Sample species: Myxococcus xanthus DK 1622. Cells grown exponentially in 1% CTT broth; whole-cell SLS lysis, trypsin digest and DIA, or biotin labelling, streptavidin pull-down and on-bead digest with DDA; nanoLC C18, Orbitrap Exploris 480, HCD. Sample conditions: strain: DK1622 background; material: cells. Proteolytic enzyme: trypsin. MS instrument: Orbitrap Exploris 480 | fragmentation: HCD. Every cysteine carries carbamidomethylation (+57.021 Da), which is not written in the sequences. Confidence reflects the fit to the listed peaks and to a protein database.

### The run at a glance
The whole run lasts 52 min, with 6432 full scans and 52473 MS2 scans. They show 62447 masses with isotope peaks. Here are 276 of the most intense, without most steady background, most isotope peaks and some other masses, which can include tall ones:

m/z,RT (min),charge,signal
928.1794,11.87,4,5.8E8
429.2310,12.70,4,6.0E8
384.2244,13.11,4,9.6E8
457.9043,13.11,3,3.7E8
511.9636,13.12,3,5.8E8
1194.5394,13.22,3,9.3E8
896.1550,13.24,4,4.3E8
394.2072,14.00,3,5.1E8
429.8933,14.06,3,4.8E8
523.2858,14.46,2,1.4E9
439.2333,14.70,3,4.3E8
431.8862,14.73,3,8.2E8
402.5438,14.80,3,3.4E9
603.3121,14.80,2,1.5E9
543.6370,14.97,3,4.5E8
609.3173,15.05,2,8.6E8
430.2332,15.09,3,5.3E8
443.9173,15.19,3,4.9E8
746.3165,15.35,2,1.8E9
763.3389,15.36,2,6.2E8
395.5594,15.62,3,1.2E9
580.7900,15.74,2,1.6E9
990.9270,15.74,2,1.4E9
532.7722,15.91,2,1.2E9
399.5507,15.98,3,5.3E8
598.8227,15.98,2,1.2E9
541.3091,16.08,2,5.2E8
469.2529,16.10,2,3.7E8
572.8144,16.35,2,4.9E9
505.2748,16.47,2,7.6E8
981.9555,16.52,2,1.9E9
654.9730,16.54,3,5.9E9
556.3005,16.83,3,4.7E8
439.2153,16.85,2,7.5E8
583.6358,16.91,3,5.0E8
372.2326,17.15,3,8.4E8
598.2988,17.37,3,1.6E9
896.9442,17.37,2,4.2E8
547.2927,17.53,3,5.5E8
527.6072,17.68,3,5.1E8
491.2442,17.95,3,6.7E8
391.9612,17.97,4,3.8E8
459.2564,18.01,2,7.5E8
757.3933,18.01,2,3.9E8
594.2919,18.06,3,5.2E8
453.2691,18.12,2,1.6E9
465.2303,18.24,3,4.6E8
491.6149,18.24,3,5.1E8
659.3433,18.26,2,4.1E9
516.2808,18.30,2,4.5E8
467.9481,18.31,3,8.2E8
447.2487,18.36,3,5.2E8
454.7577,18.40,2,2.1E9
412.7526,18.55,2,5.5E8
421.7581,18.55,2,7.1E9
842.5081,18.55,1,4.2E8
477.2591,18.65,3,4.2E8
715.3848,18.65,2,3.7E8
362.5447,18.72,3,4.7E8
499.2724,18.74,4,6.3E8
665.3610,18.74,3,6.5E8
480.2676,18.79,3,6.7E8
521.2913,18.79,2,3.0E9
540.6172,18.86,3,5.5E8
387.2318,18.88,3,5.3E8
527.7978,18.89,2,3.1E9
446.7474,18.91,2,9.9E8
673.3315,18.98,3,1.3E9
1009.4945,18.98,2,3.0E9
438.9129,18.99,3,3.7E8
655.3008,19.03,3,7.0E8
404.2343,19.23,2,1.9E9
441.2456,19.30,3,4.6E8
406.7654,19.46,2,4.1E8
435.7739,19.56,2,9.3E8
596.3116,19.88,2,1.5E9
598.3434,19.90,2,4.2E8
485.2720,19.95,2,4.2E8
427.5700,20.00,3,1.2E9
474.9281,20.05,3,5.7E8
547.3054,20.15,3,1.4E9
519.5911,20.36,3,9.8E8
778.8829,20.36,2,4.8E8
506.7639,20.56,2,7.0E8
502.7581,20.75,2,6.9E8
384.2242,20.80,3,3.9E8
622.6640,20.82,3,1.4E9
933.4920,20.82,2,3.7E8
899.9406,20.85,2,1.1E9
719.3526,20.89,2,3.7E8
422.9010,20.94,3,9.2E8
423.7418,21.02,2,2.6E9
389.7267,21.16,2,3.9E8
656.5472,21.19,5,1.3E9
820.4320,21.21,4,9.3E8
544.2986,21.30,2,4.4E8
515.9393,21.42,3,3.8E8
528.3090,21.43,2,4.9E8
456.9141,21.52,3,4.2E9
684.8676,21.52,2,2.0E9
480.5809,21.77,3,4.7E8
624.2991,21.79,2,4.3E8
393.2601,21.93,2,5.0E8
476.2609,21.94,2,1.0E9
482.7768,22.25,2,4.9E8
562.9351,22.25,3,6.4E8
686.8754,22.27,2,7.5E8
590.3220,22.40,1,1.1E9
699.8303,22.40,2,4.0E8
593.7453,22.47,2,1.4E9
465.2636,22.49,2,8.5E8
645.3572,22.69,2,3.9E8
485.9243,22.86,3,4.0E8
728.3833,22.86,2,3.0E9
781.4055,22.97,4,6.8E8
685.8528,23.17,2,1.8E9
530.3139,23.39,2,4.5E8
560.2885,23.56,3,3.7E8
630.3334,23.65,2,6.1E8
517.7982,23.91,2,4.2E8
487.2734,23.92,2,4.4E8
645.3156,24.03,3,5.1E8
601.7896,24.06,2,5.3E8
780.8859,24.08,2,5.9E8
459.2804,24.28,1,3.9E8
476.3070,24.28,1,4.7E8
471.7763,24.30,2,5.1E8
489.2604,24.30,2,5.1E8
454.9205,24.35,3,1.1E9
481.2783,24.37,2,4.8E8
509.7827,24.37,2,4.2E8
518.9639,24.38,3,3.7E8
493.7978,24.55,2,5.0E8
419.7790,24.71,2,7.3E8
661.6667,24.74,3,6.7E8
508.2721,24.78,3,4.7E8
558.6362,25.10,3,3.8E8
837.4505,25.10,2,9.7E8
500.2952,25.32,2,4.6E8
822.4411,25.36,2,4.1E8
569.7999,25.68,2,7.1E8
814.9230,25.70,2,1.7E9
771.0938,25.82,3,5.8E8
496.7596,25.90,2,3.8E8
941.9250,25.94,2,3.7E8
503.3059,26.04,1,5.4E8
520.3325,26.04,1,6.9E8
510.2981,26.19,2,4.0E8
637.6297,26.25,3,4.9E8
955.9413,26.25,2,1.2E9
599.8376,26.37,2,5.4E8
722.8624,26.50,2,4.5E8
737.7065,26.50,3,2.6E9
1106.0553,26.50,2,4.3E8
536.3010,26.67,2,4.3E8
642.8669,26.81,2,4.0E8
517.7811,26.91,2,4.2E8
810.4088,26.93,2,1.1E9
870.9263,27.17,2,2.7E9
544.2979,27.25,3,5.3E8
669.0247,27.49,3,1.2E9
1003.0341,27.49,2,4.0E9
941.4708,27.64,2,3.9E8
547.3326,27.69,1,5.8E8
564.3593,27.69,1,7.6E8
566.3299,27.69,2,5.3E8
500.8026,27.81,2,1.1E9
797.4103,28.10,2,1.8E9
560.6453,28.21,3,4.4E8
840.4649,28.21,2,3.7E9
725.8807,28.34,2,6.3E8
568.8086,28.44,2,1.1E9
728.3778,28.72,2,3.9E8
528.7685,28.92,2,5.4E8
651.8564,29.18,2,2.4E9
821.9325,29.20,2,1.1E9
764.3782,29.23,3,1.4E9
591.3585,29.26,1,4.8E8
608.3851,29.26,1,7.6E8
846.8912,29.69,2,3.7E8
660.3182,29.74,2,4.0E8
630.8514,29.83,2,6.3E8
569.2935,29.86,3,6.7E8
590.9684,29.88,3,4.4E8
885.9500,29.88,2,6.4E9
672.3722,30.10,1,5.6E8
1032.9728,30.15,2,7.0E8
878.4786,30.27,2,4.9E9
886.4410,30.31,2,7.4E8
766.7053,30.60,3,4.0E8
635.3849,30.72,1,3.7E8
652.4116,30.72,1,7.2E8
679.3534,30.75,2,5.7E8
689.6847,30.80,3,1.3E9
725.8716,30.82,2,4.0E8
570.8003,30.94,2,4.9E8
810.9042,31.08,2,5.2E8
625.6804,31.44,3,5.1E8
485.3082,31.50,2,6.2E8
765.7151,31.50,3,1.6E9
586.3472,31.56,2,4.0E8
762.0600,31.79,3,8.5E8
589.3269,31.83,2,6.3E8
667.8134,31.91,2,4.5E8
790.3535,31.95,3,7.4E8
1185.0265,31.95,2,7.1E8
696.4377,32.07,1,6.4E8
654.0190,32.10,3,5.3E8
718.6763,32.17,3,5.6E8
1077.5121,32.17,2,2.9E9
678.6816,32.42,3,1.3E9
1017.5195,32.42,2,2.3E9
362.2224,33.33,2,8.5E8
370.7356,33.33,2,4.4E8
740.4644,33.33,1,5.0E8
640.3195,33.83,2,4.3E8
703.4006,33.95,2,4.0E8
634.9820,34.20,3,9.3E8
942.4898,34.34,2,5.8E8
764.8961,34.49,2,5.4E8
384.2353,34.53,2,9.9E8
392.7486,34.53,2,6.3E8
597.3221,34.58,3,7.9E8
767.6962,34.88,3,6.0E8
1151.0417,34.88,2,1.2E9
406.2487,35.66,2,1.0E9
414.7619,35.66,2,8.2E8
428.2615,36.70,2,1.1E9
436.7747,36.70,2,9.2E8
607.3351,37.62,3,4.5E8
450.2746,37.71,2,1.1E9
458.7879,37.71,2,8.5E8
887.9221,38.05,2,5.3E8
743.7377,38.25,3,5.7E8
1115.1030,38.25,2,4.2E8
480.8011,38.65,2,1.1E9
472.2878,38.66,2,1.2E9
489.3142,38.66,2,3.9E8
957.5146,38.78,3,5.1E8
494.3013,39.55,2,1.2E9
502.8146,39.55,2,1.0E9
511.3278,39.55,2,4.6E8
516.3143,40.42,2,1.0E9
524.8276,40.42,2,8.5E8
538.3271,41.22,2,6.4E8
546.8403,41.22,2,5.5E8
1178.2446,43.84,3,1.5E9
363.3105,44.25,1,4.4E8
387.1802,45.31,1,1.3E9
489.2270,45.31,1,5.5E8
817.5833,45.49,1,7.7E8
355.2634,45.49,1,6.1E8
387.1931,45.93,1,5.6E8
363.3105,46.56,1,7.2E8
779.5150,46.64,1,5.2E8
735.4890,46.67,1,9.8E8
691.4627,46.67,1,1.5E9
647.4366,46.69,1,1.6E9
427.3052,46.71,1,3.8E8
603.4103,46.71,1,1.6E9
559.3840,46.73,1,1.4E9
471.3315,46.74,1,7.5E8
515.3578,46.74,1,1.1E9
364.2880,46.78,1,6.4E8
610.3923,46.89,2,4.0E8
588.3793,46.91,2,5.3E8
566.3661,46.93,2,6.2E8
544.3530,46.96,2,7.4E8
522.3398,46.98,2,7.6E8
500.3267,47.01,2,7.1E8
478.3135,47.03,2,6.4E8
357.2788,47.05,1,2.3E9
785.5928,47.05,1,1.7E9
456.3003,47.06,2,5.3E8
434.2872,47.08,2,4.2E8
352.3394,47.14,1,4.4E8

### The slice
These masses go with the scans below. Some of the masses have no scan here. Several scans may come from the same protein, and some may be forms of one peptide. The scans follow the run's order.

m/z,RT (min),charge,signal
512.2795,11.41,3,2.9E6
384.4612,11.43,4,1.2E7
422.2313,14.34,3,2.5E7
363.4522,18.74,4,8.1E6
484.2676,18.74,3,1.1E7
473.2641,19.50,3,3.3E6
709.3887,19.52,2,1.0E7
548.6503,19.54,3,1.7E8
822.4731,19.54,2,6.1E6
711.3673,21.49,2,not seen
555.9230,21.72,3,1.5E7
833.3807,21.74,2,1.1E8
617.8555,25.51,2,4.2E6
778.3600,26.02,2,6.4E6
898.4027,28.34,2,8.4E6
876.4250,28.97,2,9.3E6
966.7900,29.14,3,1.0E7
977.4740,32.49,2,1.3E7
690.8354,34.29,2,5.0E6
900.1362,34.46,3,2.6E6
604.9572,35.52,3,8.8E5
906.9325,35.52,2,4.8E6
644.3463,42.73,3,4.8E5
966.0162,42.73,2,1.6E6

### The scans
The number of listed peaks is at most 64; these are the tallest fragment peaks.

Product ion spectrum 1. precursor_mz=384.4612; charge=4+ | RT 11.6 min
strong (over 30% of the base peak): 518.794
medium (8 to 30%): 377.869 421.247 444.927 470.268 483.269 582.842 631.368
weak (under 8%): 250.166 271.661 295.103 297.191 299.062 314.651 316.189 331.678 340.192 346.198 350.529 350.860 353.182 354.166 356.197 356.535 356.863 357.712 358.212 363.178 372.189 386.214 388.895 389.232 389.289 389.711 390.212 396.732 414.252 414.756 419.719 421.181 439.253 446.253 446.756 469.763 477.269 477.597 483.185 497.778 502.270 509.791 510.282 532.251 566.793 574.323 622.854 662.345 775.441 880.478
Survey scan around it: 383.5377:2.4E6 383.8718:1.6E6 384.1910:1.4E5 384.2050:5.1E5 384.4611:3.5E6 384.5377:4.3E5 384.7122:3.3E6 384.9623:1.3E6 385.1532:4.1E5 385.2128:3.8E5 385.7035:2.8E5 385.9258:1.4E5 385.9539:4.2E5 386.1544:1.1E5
Leading candidate: SDAPKPFLHRPNR
Assignment confidence: almost certain
Source protein: Uncharacterized protein (MXAN_0810, Q1DE50)
Fragment assignments: 518.794: y8²⁺; 444.927: y11³⁺; 582.842: y9²⁺; 631.368: y10²⁺; 421.247: y10³⁺; 483.269: y12³⁺; 470.268: y7²⁺; 510.282: y8-NH3²⁺; 340.192: y5²⁺; 396.732: y6²⁺; 346.198: y8³⁺; 386.214: y3; 388.895: y9³⁺; 372.189: b7²⁺; 316.189: y10⁴⁺; 574.323: y9-NH3²⁺; 622.854: y10-NH3²⁺; 331.678: y5-NH3²⁺; 358.212: internal-PFL; 566.793: b10-NH3²⁺; 271.661: y4²⁺; 775.441: y6-NH3; 662.345: y5-NH3; 297.191: internal-APK

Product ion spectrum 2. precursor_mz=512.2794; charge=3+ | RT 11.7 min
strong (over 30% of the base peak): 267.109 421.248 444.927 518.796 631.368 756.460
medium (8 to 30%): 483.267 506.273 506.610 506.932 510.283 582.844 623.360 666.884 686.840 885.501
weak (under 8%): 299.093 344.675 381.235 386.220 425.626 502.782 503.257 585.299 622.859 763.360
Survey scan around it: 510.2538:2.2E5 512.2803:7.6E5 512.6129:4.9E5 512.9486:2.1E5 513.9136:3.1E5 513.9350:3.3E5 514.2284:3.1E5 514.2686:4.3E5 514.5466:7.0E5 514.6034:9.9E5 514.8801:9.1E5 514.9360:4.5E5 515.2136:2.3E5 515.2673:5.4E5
Same neutral mass as scan 1, in a different charge state and at about the same time. The peaks in common include scan 1's y3, y8²⁺, y9²⁺, y10²⁺, y10³⁺, y11³⁺ and y12³⁺.
Leading candidate: SDAPKPFLHRPNR
Assignment confidence: highly likely
Source protein: Uncharacterized protein (MXAN_0810, Q1DE50)
Fragment assignments: 518.796: y8²⁺; 631.368: y10²⁺; 444.927: y11³⁺; 421.248: y10³⁺; 506.610: precursor-NH3³⁺; 582.844: y9²⁺; 666.884: y11²⁺; 483.267: y12³⁺; 506.273: precursor-H2O³⁺; 510.283: y8-NH3²⁺; 386.220: y3; 622.859: y10-NH3²⁺

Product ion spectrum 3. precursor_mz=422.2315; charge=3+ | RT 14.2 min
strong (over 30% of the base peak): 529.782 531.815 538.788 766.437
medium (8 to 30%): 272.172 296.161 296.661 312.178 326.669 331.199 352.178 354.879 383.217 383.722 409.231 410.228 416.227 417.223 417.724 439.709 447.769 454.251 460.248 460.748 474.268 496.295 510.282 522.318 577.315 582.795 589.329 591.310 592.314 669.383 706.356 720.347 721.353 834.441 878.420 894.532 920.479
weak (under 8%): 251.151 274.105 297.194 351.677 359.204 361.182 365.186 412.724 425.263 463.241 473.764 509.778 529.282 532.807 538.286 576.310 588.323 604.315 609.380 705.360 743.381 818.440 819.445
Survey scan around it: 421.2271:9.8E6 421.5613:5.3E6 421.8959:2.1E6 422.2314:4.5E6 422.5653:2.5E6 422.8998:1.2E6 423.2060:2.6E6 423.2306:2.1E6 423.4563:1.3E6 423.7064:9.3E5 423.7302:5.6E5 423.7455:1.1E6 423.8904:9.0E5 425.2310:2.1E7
Against scan 1, the neutral mass is about 270.14 Da lighter. Moved by the same mass, divided by the ion's charge: that scan's y8²⁺ to 383.722 (y6²⁺ here), y9²⁺ to 447.769 (y7²⁺ here), y10²⁺ to 496.295 (y8²⁺ here), y10³⁺ to 331.199 (y8³⁺ here), y11³⁺ to 354.879 (y9³⁺ here).
Leading candidate: SDAPKPFLHRP
Assignment confidence: almost certain
Source protein: Uncharacterized protein (MXAN_0810, Q1DE50)
Fragment assignments: 766.437: y6; 531.815: y9²⁺; 383.722: y6²⁺; 409.231: y3; 496.295: y8²⁺; 589.329: y10²⁺; 447.769: y7²⁺; 416.227: precursor-H2O³⁺; 272.172: y2; 331.199: y8³⁺; 669.383: y5; 354.879: y9³⁺; 522.318: y4; 894.532: y7; 743.381: b7; 297.194: internal-APK; 274.105: b3

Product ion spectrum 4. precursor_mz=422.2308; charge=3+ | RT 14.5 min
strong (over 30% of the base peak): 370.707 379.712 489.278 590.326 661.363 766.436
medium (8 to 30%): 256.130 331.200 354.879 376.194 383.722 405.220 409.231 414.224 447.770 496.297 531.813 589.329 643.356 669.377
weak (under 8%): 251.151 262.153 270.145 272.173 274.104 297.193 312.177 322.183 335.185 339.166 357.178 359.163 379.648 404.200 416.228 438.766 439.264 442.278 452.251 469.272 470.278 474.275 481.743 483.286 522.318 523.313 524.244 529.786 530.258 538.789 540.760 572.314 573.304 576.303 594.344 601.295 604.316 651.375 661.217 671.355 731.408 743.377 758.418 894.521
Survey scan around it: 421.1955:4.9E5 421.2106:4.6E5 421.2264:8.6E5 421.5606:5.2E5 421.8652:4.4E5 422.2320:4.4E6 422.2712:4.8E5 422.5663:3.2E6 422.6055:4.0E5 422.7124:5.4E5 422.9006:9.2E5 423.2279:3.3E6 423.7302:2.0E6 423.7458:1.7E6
The same precursor as scan 3 and at about the same time. The peaks in common include that scan's y6²⁺, y7, y7²⁺, y8²⁺, y8³⁺, y9²⁺, y9³⁺ and y10²⁺.
Leading candidate: SDAPKPFLHRP
Assignment confidence: almost certain
Source protein: Uncharacterized protein (MXAN_0810, Q1DE50)
Fragment assignments: 766.436: y6; 531.813: y9²⁺; 496.297: y8²⁺; 409.231: y3; 383.722: y6²⁺; 447.770: y7²⁺; 589.329: y10²⁺; 669.377: y5; 331.200: y8³⁺; 354.879: y9³⁺; 522.318: y4; 272.173: y2; 894.521: y7; 274.104: b3; 297.193: internal-APK; 416.228: precursor-H2O³⁺; 651.375: internal-PFLHR; 470.278: internal-PKPF; 743.377: b7

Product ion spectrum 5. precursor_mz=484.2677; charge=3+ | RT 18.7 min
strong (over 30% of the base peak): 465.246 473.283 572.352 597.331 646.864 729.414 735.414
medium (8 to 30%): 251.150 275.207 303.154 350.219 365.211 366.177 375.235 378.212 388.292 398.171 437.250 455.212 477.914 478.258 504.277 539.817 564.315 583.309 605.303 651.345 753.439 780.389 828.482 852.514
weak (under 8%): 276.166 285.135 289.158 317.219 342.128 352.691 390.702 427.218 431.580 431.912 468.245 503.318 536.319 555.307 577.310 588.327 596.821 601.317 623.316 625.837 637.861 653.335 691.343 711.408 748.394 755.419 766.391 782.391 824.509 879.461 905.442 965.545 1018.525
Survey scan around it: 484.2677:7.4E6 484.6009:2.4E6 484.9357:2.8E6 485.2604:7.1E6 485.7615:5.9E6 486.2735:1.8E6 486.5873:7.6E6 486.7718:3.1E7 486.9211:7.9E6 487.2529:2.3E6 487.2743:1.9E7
Leading candidate: GTVDLHVPEDLKK
Assignment confidence: almost certain
Source protein: Tyrosine--tRNA ligase (tyrS, Q1D838)
Fragment assignments: 729.414: y6; 646.864: y11²⁺; 597.331: y10²⁺; 465.246: internal-VDLH; 828.482: y7; 366.177: internal-DLH; 539.817: y9²⁺; 365.211: y6²⁺; 388.292: y3; 583.309: internal-PEDLK; 303.154: b6-H2O²⁺; 605.303: b6-H2O; 251.150: internal-LH; 350.219: internal-LHV; 275.207: y2; 455.212: internal-PEDL; 342.128: internal-PED; 965.545: y8; 637.861: y11-H2O²⁺; 503.318: y4; 431.912: y11³⁺ iso1; 352.691: b7-H2O²⁺; 431.580: y11³⁺; 623.316: b6; 711.408: y6-H2O; 588.327: y10-H2O²⁺; 468.245: b5-H2O

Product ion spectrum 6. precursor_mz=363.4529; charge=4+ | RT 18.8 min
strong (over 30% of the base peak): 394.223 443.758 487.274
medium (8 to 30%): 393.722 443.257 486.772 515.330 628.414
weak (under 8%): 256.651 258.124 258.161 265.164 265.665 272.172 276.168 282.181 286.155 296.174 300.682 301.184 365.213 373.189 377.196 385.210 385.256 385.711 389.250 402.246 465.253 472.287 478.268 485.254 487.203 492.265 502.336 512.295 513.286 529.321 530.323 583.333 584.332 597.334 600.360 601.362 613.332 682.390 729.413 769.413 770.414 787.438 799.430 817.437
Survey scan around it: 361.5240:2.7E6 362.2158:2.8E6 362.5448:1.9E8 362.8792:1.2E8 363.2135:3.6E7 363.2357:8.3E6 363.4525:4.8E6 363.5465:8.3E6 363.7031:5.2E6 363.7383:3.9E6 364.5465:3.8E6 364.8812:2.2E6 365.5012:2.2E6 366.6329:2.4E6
The same neutral mass as scan 5, in a different charge state and at about the same time. Recurring here: that scan's y6, y6²⁺ and y10²⁺.
Leading candidate: GTVDLHVPEDLKK
Assignment confidence: highly likely
Source protein: Tyrosine--tRNA ligase (tyrS, Q1D838)
Fragment assignments: 729.413: y6; 465.253: y12³⁺; 597.334: y10²⁺; 365.213: y6²⁺

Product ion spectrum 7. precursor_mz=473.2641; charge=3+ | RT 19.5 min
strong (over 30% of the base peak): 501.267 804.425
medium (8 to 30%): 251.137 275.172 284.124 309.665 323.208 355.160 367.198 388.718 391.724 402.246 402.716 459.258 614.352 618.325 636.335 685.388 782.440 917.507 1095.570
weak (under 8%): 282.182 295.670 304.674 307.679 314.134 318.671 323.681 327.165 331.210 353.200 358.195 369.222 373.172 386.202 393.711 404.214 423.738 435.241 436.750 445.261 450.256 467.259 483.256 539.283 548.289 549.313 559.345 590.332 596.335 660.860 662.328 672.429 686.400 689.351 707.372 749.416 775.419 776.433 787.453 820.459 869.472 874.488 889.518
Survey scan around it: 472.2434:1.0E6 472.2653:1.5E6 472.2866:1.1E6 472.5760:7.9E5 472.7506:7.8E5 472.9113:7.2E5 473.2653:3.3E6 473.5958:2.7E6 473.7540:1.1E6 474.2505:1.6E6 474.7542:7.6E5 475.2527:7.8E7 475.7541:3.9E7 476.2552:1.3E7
Leading candidate: PPKPESPALPEGAK
Assignment confidence: highly likely
Source protein: Uncharacterized protein (MXAN_0810, Q1DE50)
Fragment assignments: 501.267: y5; 804.425: b8; 251.137: y5²⁺; 391.724: y8²⁺; 402.716: b8²⁺; 614.352: y6; 685.388: y7; 275.172: y3; 782.440: y8; 636.335: b6; 1095.570: y11; 323.208: b3; 618.325: b6-H2O; 459.258: b9²⁺; 367.198: b7²⁺; 917.507: b9; 355.160: internal-PEGA; 402.246: b4-H2O; 284.124: internal-PEG; 309.665: b6-H2O²⁺; 404.214: y4; 660.860: y13²⁺; 548.289: y11²⁺; 318.671: b6²⁺; 393.711: b8-H2O²⁺; 314.134: internal-PES; 358.195: b7-H2O²⁺; 776.433: a8; 483.256: y5-H2O; 869.472: y9; 386.202: y4-H2O; 307.679: y6²⁺; 467.259: precursor-H2O³⁺; 282.182: internal-PAL; 539.283: y11-H2O²⁺; 889.518: a9; 435.241: y9²⁺; 450.256: b9-H2O²⁺; 596.335: y6-H2O

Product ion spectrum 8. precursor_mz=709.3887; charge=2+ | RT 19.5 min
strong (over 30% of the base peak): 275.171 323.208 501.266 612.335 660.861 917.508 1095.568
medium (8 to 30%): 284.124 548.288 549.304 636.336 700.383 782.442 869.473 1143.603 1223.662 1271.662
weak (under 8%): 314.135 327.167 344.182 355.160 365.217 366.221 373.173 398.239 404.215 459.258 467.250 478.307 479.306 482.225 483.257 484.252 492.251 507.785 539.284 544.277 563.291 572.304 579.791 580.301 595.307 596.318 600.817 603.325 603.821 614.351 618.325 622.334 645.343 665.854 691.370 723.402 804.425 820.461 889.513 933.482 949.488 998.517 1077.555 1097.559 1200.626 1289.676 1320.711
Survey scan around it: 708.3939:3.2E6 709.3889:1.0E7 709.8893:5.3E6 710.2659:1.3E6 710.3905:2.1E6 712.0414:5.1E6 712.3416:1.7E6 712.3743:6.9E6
Same neutral mass as scan 7, at another charge and at about the same time. The peaks in common include that scan's y4, y5, y6, y8, y9, y11, y11²⁺ and y13²⁺.
Leading candidate: PPKPESPALPEGAK
Assignment confidence: almost certain
Source protein: Uncharacterized protein (MXAN_0810, Q1DE50)
Fragment assignments: 1095.568: y11; 501.266: y5; 917.508: b9; 323.208: b3; 612.335: y12²⁺; 275.171: y3; 660.861: y13²⁺; 1143.603: b11; 548.288: y11²⁺; 1271.662: b13; 782.442: y8; 1223.662: y12; 636.336: b6; 869.473: y9; 700.383: precursor-H2O²⁺; 284.124: internal-PEG; 549.304: b5; 1200.626: b12; 355.160: internal-PEGA; 889.513: a9; 483.257: y5-H2O; 595.307: internal-PESPAL; 1320.711: y13; 804.425: b8; 600.817: b12²⁺; 614.351: y6; 618.325: b6-H2O; 404.215: y4; 998.517: y10; 459.258: b9²⁺; 1077.555: y11-H2O; 314.135: internal-PES; 603.821: y12-NH3²⁺; 539.284: y11-H2O²⁺; 507.785: b10²⁺; 572.304: b11²⁺; 603.325: y12-H2O²⁺; 482.225: internal-PESPA

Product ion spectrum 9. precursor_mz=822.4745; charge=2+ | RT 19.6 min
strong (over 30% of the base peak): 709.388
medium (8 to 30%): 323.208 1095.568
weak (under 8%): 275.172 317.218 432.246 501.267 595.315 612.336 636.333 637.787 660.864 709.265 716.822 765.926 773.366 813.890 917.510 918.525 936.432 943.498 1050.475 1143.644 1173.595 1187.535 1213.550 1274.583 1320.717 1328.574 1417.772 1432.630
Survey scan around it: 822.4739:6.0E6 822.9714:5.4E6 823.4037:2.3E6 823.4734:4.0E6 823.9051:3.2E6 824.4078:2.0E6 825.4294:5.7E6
Relative to scan 7, the neutral mass is about 226.16 Da heavier. The peaks in common include scan 7's y3, y5, y11 and y13²⁺.
Leading candidate: ILPPKPESPALPEGAK
Assignment confidence: highly likely
Source protein: Uncharacterized protein (MXAN_0810, Q1DE50)
Fragment assignments: 709.388: y14²⁺; 1095.568: y11; 323.208: internal-PPK; 501.267: y5; 1320.717: y13; 1417.772: y14; 660.864: y13²⁺; 275.172: y3; 765.926: y15²⁺; 612.336: y12²⁺; 636.333: internal-PPKPES

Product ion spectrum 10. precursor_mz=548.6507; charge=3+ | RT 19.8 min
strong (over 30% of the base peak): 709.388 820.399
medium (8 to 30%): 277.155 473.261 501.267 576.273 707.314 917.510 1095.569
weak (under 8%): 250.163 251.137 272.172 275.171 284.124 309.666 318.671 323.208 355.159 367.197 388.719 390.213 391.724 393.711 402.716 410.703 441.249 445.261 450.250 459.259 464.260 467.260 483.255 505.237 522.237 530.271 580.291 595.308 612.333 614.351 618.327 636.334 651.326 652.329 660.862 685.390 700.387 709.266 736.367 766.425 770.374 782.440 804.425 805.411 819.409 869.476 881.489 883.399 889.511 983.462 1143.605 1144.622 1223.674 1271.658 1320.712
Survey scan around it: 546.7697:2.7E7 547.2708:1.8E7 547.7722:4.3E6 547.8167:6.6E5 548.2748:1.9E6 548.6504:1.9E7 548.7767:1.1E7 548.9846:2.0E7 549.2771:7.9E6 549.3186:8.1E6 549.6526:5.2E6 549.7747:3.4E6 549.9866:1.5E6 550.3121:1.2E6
Same neutral mass as scan 9, at another charge and at about the same time. Shared peaks include that scan's y3, y5, y11, y12²⁺, y13, y13²⁺ and y14²⁺.
Leading candidate: ILPPKPESPALPEGAK
Assignment confidence: almost certain
Source protein: Uncharacterized protein (MXAN_0810, Q1DE50)
Fragment assignments: 709.388: y14²⁺; 501.267: y5; 473.261: y14³⁺; 1095.569: y11; 391.724: y8²⁺; 323.208: internal-PPK; 660.862: y13²⁺; 251.137: y5²⁺; 275.171: y3; 636.334: internal-PPKPES; 782.440: y8; 614.351: y6; 612.333: y12²⁺; 685.390: y7; 869.476: y9; 355.159: internal-PEGA; 700.387: y14-H2O²⁺; 284.124: internal-PEG; 483.255: y5-H2O; 1223.674: y12; 1320.712: y13; 595.308: internal-PESPAL

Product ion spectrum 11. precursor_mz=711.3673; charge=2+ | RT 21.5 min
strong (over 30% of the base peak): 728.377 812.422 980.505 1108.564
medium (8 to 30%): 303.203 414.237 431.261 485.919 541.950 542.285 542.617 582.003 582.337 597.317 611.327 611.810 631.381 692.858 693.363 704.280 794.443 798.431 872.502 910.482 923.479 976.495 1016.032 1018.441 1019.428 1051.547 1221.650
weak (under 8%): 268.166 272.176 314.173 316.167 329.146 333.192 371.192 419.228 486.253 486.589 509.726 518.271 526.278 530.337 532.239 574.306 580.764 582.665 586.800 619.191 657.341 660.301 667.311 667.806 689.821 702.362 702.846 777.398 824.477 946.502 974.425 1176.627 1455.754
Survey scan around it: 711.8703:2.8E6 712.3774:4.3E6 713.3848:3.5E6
Leading candidate: AELGAGEYTVQVGK
Assignment confidence: almost certain
Source protein: Tyrosine--tRNA ligase (tyrS, Q1D838)
Fragment assignments: 980.505: y9; 1108.564: y11; 794.443: y7; 1051.547: y10; 631.381: y6; 414.237: y4-NH3; 431.261: y4; 303.203: y3; 1221.650: y12; 611.327: y12²⁺; 923.479: y8; 371.192: b4; 702.846: precursor-NH3²⁺; 530.337: y5; 314.173: b3; 526.278: y10²⁺; 702.362: precursor-H2O²⁺

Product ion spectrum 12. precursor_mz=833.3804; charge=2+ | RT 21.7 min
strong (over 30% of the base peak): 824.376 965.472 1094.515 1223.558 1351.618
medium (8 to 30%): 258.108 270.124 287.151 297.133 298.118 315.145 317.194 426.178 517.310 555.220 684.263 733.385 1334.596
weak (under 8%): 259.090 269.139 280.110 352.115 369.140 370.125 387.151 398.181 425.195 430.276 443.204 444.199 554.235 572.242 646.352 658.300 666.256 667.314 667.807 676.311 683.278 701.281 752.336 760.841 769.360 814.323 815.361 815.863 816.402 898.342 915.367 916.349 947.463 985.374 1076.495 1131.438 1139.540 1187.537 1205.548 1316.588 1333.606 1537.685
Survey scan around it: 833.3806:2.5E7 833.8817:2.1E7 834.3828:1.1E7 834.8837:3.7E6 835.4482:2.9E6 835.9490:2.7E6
Leading candidate: QWQEEMTSESLAAR
Assignment confidence: almost certain
Source protein: Uncharacterized protein (MXAN_0810, Q1DE50)
Fragment assignments: 824.376: precursor-H2O²⁺; 1223.558: y11; 965.472: y9; 1351.618: y12; 1094.515: y10; 733.385: y7; 426.178: b3-NH3; 287.151: a2; 315.145: b2; 555.220: b4-NH3; 298.118: b2-NH3; 517.310: y5; 297.133: b2-H2O; 684.263: b5-NH3; 258.108: internal-QE; 317.194: y3; 1334.596: y12-NH3; 646.352: y6; 443.204: b3; 387.151: internal-QEE; 425.195: b3-H2O; 1205.548: y11-H2O; 554.235: b4-H2O; 1333.606: y12-H2O; 683.278: b5-H2O; 1076.495: y10-H2O; 430.276: y4; 259.090: internal-EE; 369.140: internal-QEE-H2O; 916.349: b7-NH3; 572.242: b4; 676.311: y12²⁺; 814.323: b6-H2O; 760.841: y13-NH3²⁺; 947.463: y9-H2O; 1537.685: y13; 915.367: b7-H2O; 1131.438: b9-H2O

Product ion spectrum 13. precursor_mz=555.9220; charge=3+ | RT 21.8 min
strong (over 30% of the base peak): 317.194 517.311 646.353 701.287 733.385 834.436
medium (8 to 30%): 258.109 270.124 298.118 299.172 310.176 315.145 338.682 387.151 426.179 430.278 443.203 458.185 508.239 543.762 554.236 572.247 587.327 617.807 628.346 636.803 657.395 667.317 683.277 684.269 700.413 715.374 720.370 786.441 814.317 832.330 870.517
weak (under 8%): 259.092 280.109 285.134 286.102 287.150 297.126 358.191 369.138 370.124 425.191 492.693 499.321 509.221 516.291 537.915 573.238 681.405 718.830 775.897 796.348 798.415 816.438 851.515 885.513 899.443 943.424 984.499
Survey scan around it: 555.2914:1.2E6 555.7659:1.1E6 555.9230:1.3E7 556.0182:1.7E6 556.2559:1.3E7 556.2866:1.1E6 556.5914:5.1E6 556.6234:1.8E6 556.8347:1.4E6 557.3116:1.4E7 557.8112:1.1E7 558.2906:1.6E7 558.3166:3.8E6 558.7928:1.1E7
The same neutral mass as scan 12, in a different charge state and at about the same time. The peaks in common include that scan's b2, b3, b4, y3, y4, y5, y6 and y7.
Leading candidate: QWQEEMTSESLAAR
Assignment confidence: almost certain
Source protein: Uncharacterized protein (MXAN_0810, Q1DE50)
Fragment assignments: 517.311: y5; 733.385: y7; 317.194: y3; 646.353: y6; 834.436: y8; 701.287: b5; 430.278: y4; 683.277: b5-H2O; 426.179: b3-NH3; 298.118: b2-NH3; 684.269: b5-NH3; 258.109: internal-QE; 315.145: b2; 832.330: b6; 387.151: internal-QEE; 715.374: y7-H2O; 443.203: b3; 572.247: b4; 628.346: y6-H2O; 554.236: b4-H2O; 814.317: b6-H2O; 425.191: b3-H2O; 358.191: y7-H2O²⁺; 287.150: a2; 369.138: internal-QEE-H2O; 259.092: internal-EE
Likely co-fragmented peptide: LQGLLAGQGVR (2+, m/z 556.33): 299.172: b3; 516.291: y5; 587.327: y6; 700.413: y7; 870.517: y9

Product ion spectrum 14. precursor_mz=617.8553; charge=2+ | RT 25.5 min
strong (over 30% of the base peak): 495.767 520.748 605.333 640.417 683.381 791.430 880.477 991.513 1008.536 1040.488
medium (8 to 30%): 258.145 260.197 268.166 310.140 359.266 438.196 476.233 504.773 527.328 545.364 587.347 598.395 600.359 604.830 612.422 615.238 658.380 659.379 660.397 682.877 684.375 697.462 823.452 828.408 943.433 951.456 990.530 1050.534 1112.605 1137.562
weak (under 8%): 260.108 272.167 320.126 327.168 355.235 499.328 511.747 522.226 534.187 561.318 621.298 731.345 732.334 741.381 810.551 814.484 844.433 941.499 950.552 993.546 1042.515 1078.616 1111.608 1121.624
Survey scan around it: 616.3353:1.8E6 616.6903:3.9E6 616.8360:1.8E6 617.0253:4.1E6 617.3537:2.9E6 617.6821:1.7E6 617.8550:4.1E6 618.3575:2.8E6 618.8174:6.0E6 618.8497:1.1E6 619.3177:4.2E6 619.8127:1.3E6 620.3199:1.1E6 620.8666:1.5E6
Leading candidate: LLQGYDSVVLK
Assignment confidence: almost certain
Source protein: Tyrosine--tRNA ligase (tyrS, Q1D838)
Fragment assignments: 880.477: y8; 495.767: y9-H2O²⁺; 1008.536: y9; 991.513: y9-NH3; 660.397: y6; 823.452: y7; 260.197: y2; 545.364: y5; 359.266: y3; 504.773: y9²⁺; 990.530: y9-H2O; 1121.624: y10; 561.318: y10²⁺; 355.235: b3

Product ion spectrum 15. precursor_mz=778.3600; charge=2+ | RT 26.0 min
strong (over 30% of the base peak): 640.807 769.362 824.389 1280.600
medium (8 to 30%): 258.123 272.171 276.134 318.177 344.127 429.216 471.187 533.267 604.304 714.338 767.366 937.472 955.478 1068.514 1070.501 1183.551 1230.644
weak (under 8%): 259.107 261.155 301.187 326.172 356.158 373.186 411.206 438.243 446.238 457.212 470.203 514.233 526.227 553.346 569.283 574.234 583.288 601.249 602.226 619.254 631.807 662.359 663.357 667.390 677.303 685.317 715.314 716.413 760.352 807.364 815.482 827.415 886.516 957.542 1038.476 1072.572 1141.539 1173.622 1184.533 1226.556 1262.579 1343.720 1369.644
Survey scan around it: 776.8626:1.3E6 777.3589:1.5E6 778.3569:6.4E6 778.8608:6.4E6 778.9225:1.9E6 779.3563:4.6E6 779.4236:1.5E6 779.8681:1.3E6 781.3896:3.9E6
Leading candidate: QFPDMIGYASQGGGK
Assignment confidence: highly likely
Source protein: Uncharacterized protein (MXAN_0810, Q1DE50)
Fragment assignments: 1280.600: y13; 824.389: y9; 769.362: precursor-H2O²⁺; 471.187: b4-NH3; 937.472: y10; 276.134: b2; 344.127: internal-PDM; 258.123: b2-H2O; 604.304: y7; 1068.514: y11; 533.267: y6; 767.366: y8; 1183.551: y12; 714.338: y14²⁺; 318.177: y4; 457.212: internal-PDMI; 602.226: b5-NH3; 470.203: b4-H2O; 446.238: y5; 261.155: y3; 1262.579: y13-H2O; 373.186: b3; 356.158: b3-NH3; 715.314: b6-NH3; 514.233: internal-PDMIG; 259.107: b2-NH3; 601.249: b5-H2O; 619.254: b5; 807.364: y9-NH3
Likely co-fragmented peptide: NVLGTDAAVLNSGGIR (2+, m/z 778.93): 957.542: y10; 1072.572: y11; 1173.622: y12; 1230.644: y13; 1343.720: y14

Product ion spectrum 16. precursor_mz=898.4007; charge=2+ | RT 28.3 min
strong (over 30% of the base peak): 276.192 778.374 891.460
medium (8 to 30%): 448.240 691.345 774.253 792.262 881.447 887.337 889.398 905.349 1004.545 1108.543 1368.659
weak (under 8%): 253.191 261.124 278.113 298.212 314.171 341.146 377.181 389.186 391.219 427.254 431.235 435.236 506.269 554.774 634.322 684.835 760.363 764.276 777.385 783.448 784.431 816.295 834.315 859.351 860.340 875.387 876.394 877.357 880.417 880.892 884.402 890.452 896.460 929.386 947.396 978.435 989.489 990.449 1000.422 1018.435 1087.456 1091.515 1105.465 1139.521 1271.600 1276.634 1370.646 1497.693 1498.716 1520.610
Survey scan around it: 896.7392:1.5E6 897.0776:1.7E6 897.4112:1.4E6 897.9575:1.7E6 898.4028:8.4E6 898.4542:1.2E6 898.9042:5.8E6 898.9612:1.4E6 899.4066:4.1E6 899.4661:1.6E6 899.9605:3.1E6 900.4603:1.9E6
Leading candidate: SWGCDVIGMTNMPEAK
Assignment confidence: about even
Source protein: S-methyl-5'-thioadenosine phosphorylase (mtaP, Q1CYL3), if the peptide is right
Fragment assignments: 889.398: precursor-H2O²⁺; 1091.515: y10; 978.435: y9; 875.387: b8

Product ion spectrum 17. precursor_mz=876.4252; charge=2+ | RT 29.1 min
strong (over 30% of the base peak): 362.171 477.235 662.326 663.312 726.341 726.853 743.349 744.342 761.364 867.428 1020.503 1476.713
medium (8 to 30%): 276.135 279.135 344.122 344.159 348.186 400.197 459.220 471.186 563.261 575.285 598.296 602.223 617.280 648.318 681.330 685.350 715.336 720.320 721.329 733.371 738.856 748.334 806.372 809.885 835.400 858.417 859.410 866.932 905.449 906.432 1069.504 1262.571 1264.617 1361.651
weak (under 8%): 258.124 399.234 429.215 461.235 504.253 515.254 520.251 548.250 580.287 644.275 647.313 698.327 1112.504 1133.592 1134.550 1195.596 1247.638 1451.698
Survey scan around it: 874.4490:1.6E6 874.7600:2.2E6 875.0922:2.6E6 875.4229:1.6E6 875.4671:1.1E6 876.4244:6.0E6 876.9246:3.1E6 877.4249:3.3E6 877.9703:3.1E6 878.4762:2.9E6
Against scan 15, this peptide measures about 196.13 Da heavier. The peaks in common include that scan's b2. Shifted by that mass: scan 15's y9 to 1020.503 (y11 here), y10 to 1133.592 (y12 here), y11 to 1264.617 (y13 here), y13 to 1476.713 (y15 here).
Leading candidate: QFPDMIGYASQGGGKVP
Assignment confidence: more likely than not
Source protein: Uncharacterized protein (MXAN_0810, Q1DE50), if the peptide is right
Fragment assignments: 1476.713: y15; 867.428: precursor-H2O²⁺; 1020.503: y11; 471.186: b4-NH3; 809.885: b16-H2O²⁺; 1361.651: y14-H2O; 276.135: b2; 681.330: y14-H2O²⁺; 602.223: b5-NH3; 738.856: y15²⁺; 1264.617: y13; 1133.592: y12; 258.124: b2-H2O

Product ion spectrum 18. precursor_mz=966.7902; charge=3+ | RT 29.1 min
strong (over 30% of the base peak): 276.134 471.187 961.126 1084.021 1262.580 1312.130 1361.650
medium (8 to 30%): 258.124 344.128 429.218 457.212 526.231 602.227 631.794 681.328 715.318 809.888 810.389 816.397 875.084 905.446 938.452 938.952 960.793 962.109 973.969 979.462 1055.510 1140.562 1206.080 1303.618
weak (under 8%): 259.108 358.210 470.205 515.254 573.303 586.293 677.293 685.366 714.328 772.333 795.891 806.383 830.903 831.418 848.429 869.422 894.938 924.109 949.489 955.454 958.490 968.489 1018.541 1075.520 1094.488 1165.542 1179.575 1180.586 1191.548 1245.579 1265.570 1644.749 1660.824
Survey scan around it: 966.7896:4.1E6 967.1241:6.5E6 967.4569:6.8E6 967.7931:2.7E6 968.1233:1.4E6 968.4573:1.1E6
Leading candidate: QFPDMIGYASQGGGKVPADYGWNTNPK
Assignment confidence: almost certain
Source protein: Uncharacterized protein (MXAN_0810, Q1DE50)
Fragment assignments: 1262.580: y11; 1312.130: y25²⁺; 1084.021: y21²⁺; 961.126: precursor-NH3³⁺; 471.187: b4-NH3; 276.134: b2; 1361.650: y12; 960.793: precursor-H2O³⁺; 344.128: internal-PDM; 979.462: y8; 1140.562: y22²⁺; 631.794: y11²⁺; 258.124: b2-H2O; 810.389: b16-NH3²⁺; 602.227: b5-NH3; 875.084: y25³⁺; 973.969: y19²⁺; 809.888: b16-H2O²⁺; 938.952: y18²⁺ iso1; 1055.510: y20²⁺; 681.328: y12²⁺; 938.452: y18²⁺; 1206.080: y23²⁺; 457.212: internal-PDMI; 1303.618: y25-NH3²⁺; 816.397: y7; 715.318: b6-NH3; 1094.488: y9; 772.333: b7-NH3; 830.903: y16²⁺; 573.303: y5; 470.205: b4-H2O; 714.328: b6-H2O; 677.293: internal-PDMIGY; 924.109: y26³⁺; 259.108: b2-NH3; 358.210: y3; 1660.824: y16; 1075.520: y21-NH3²⁺; 894.938: y17²⁺; 1165.542: y10

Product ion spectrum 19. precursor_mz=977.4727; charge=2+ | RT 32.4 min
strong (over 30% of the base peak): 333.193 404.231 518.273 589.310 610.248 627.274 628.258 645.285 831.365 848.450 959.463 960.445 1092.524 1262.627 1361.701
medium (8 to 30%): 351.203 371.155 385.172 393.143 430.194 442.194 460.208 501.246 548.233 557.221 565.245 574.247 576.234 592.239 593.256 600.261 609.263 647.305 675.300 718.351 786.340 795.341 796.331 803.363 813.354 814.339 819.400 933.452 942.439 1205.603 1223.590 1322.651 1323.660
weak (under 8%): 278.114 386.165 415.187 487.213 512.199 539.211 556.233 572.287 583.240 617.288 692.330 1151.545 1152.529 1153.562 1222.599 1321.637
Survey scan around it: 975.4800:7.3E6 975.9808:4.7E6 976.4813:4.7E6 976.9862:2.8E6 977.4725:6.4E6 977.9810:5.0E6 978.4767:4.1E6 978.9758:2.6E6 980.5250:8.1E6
Leading candidate: SLDNYVGIDEPADTIFGK
Assignment confidence: highly likely
Source protein: Tyrosine--tRNA ligase (tyrS, Q1D838)
Fragment assignments: 1262.627: y12; 960.445: b9-NH3; 959.463: b9-H2O; 1361.701: y13; 1092.524: y10; 333.193: y3-H2O; 848.450: y8; 593.256: b5; 351.203: y3; 1205.603: y11; 576.234: b5-NH3; 430.194: b4; 393.143: internal-DNY; 385.172: internal-PADT; 675.300: b6-NH3; 692.330: b6

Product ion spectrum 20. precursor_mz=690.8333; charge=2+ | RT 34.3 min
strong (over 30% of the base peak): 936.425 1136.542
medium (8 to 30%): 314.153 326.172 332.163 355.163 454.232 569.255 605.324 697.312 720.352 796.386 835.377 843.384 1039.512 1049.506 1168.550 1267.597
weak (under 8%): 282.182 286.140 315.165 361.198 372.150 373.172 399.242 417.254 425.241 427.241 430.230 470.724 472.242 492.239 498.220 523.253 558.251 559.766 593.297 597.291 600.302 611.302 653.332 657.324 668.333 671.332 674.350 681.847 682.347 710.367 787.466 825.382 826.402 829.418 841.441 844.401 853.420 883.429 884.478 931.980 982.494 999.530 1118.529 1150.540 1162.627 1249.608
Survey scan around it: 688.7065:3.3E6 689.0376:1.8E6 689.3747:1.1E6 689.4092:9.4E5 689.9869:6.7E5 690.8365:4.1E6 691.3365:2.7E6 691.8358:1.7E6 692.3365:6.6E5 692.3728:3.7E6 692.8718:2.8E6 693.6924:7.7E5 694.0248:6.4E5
Leading candidate: LMSITDDLMWR
Assignment confidence: almost certain
Source protein: Tyrosine--tRNA ligase (tyrS, Q1D838)
Fragment assignments: 1136.542: y9; 936.425: y7; 1049.506: y8; 835.377: y6; 314.153: b3-H2O; 332.163: b3; 720.352: y5; 605.324: y4; 492.239: y3; 361.198: y2; 559.766: y9-H2O²⁺; 1118.529: y9-H2O; 427.241: b4-H2O

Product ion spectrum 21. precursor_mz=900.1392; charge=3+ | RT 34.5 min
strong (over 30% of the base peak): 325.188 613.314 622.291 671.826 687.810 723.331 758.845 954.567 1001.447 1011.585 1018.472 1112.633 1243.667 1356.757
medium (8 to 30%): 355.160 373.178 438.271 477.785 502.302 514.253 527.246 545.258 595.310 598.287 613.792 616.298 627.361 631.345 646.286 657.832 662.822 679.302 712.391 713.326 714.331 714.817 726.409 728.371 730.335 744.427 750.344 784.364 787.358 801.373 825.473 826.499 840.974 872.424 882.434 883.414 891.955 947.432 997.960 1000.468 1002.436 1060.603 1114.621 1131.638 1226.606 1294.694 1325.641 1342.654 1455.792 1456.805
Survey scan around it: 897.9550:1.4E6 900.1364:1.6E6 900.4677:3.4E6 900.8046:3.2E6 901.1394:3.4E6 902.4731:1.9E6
Leading candidate: QLMKEEGMAPQVIMTGPILEGLNAK
Assignment confidence: highly likely
Source protein: Tyrosine--tRNA ligase (tyrS, Q1D838)
Fragment assignments: 1011.585: y10; 1112.633: y11; 1243.667: y12; 954.567: y9; 622.291: b11²⁺; 1018.472: b9; 671.826: b12²⁺; 1356.757: y13; 325.188: internal-PQV; 1001.447: b9-NH3; 631.345: y6; 502.302: y5; 662.822: b12-H2O²⁺; 728.371: b13²⁺; 744.427: y7; 947.432: b8; 477.785: y9²⁺; 1342.654: b12; 438.271: internal-PQVI; 840.974: y16²⁺; 1000.468: b9-H2O; 726.409: y7-H2O

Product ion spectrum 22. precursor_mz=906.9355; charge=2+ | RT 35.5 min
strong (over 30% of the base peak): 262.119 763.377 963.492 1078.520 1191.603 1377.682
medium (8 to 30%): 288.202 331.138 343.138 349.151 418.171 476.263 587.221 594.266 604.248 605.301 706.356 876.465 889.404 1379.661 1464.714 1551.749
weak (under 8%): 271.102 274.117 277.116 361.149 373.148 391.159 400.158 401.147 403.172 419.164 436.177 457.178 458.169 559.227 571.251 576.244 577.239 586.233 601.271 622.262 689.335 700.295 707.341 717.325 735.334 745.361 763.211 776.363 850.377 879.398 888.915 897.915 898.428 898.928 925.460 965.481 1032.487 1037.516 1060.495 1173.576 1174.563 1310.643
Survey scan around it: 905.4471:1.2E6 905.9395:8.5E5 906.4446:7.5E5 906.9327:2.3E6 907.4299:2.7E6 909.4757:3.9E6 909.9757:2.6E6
Leading candidate: FNSSWLDSLGTEGMIR
Assignment confidence: almost certain
Source protein: Tyrosine--tRNA ligase (tyrS, Q1D838)
Fragment assignments: 1078.520: y10; 1191.603: y11; 763.377: y7; 963.492: y9; 262.119: b2; 1377.682: y12; 876.465: y8; 1464.714: y13; 476.263: y4; 1551.749: y14; 418.171: b4-H2O; 349.151: b3; 604.248: b5-H2O; 706.356: y6; 594.266: a5; 331.138: b3-H2O; 288.202: y2; 343.138: internal-SSW-H2O; 605.301: y5; 436.177: b4; 898.928: precursor-NH3²⁺ iso1; 1174.563: y11-NH3; 361.149: internal-SSW; 274.117: internal-SW; 898.428: precursor-NH3²⁺; 850.377: b7; 622.262: b5; 745.361: y7-H2O; 1032.487: b9-H2O

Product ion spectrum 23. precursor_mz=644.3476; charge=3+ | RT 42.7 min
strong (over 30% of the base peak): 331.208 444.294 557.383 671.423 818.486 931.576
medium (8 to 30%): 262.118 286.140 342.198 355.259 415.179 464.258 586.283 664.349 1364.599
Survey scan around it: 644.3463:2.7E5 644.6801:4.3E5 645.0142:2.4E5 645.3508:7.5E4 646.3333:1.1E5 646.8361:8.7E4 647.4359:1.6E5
Leading candidate: ADVELGATDQLFNLLVGR
Assignment confidence: highly likely
Source protein: Tyrosine--tRNA ligase (tyrS, Q1D838)
Fragment assignments: 818.486: y7; 671.423: y6; 444.294: y4; 331.208: y3; 931.576: y8; 557.383: y5; 415.179: b4; 286.140: b3; 262.118: internal-FN

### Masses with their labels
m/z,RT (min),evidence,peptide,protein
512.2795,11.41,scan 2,SDAPKPFLHRPNR,Uncharacterized protein (Q1DE50)
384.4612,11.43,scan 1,SDAPKPFLHRPNR,Uncharacterized protein (Q1DE50)
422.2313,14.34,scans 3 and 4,SDAPKPFLHRP,Uncharacterized protein (Q1DE50)
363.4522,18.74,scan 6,GTVDLHVPEDLKK,tyrS
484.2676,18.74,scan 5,GTVDLHVPEDLKK,tyrS
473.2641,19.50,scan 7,PPKPESPALPEGAK,Uncharacterized protein (Q1DE50)
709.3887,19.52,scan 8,PPKPESPALPEGAK,Uncharacterized protein (Q1DE50)
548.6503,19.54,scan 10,ILPPKPESPALPEGAK,Uncharacterized protein (Q1DE50)
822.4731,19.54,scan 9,ILPPKPESPALPEGAK,Uncharacterized protein (Q1DE50)
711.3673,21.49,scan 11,AELGAGEYTVQVGK,tyrS
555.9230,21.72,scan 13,QWQEEMTSESLAAR,Uncharacterized protein (Q1DE50)
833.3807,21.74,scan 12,QWQEEMTSESLAAR,Uncharacterized protein (Q1DE50)
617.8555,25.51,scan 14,LLQGYDSVVLK,tyrS
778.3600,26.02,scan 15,QFPDMIGYASQGGGK,Uncharacterized protein (Q1DE50)
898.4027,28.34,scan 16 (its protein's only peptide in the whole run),SWGCDVIGMTNMPEAK (only a guess),"mtaP, if the peptide is right (rests on one peptide)"
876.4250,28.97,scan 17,QFPDMIGYASQGGGKVP (uncertain),"Uncharacterized protein (Q1DE50), if the peptide is right"
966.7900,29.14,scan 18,QFPDMIGYASQGGGKVPADYGWNTNPK,Uncharacterized protein (Q1DE50)
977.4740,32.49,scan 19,SLDNYVGIDEPADTIFGK,tyrS
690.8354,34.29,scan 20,LMSITDDLMWR,tyrS
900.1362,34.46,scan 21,QLMKEEGMAPQVIMTGPILEGLNAK,tyrS
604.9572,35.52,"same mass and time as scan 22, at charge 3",FNSSWLDSLGTEGMIR,tyrS
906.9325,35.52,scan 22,FNSSWLDSLGTEGMIR,tyrS
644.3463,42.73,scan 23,ADVELGATDQLFNLLVGR,tyrS
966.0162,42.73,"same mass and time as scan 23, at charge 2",ADVELGATDQLFNLLVGR,tyrS

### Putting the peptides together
- Scans 1, 2, 3, 4, 7, 8, 9, 10, 12, 13, 15 and 18: 7 peptides of Uncharacterized protein (MXAN_0810, Q1DE50). These scans cover residues 2-14, 30-70 and 76-91 of its 97 residues. Scan 17 may belong here too.
- Scans 5, 6, 11, 14, 19, 20, 21, 22 and 23: 8 peptides of Tyrosine--tRNA ligase (tyrS, Q1D838). These scans cover residues 21-33, 132-147, 182-235, 249-277 and 398-411 of its 420 residues.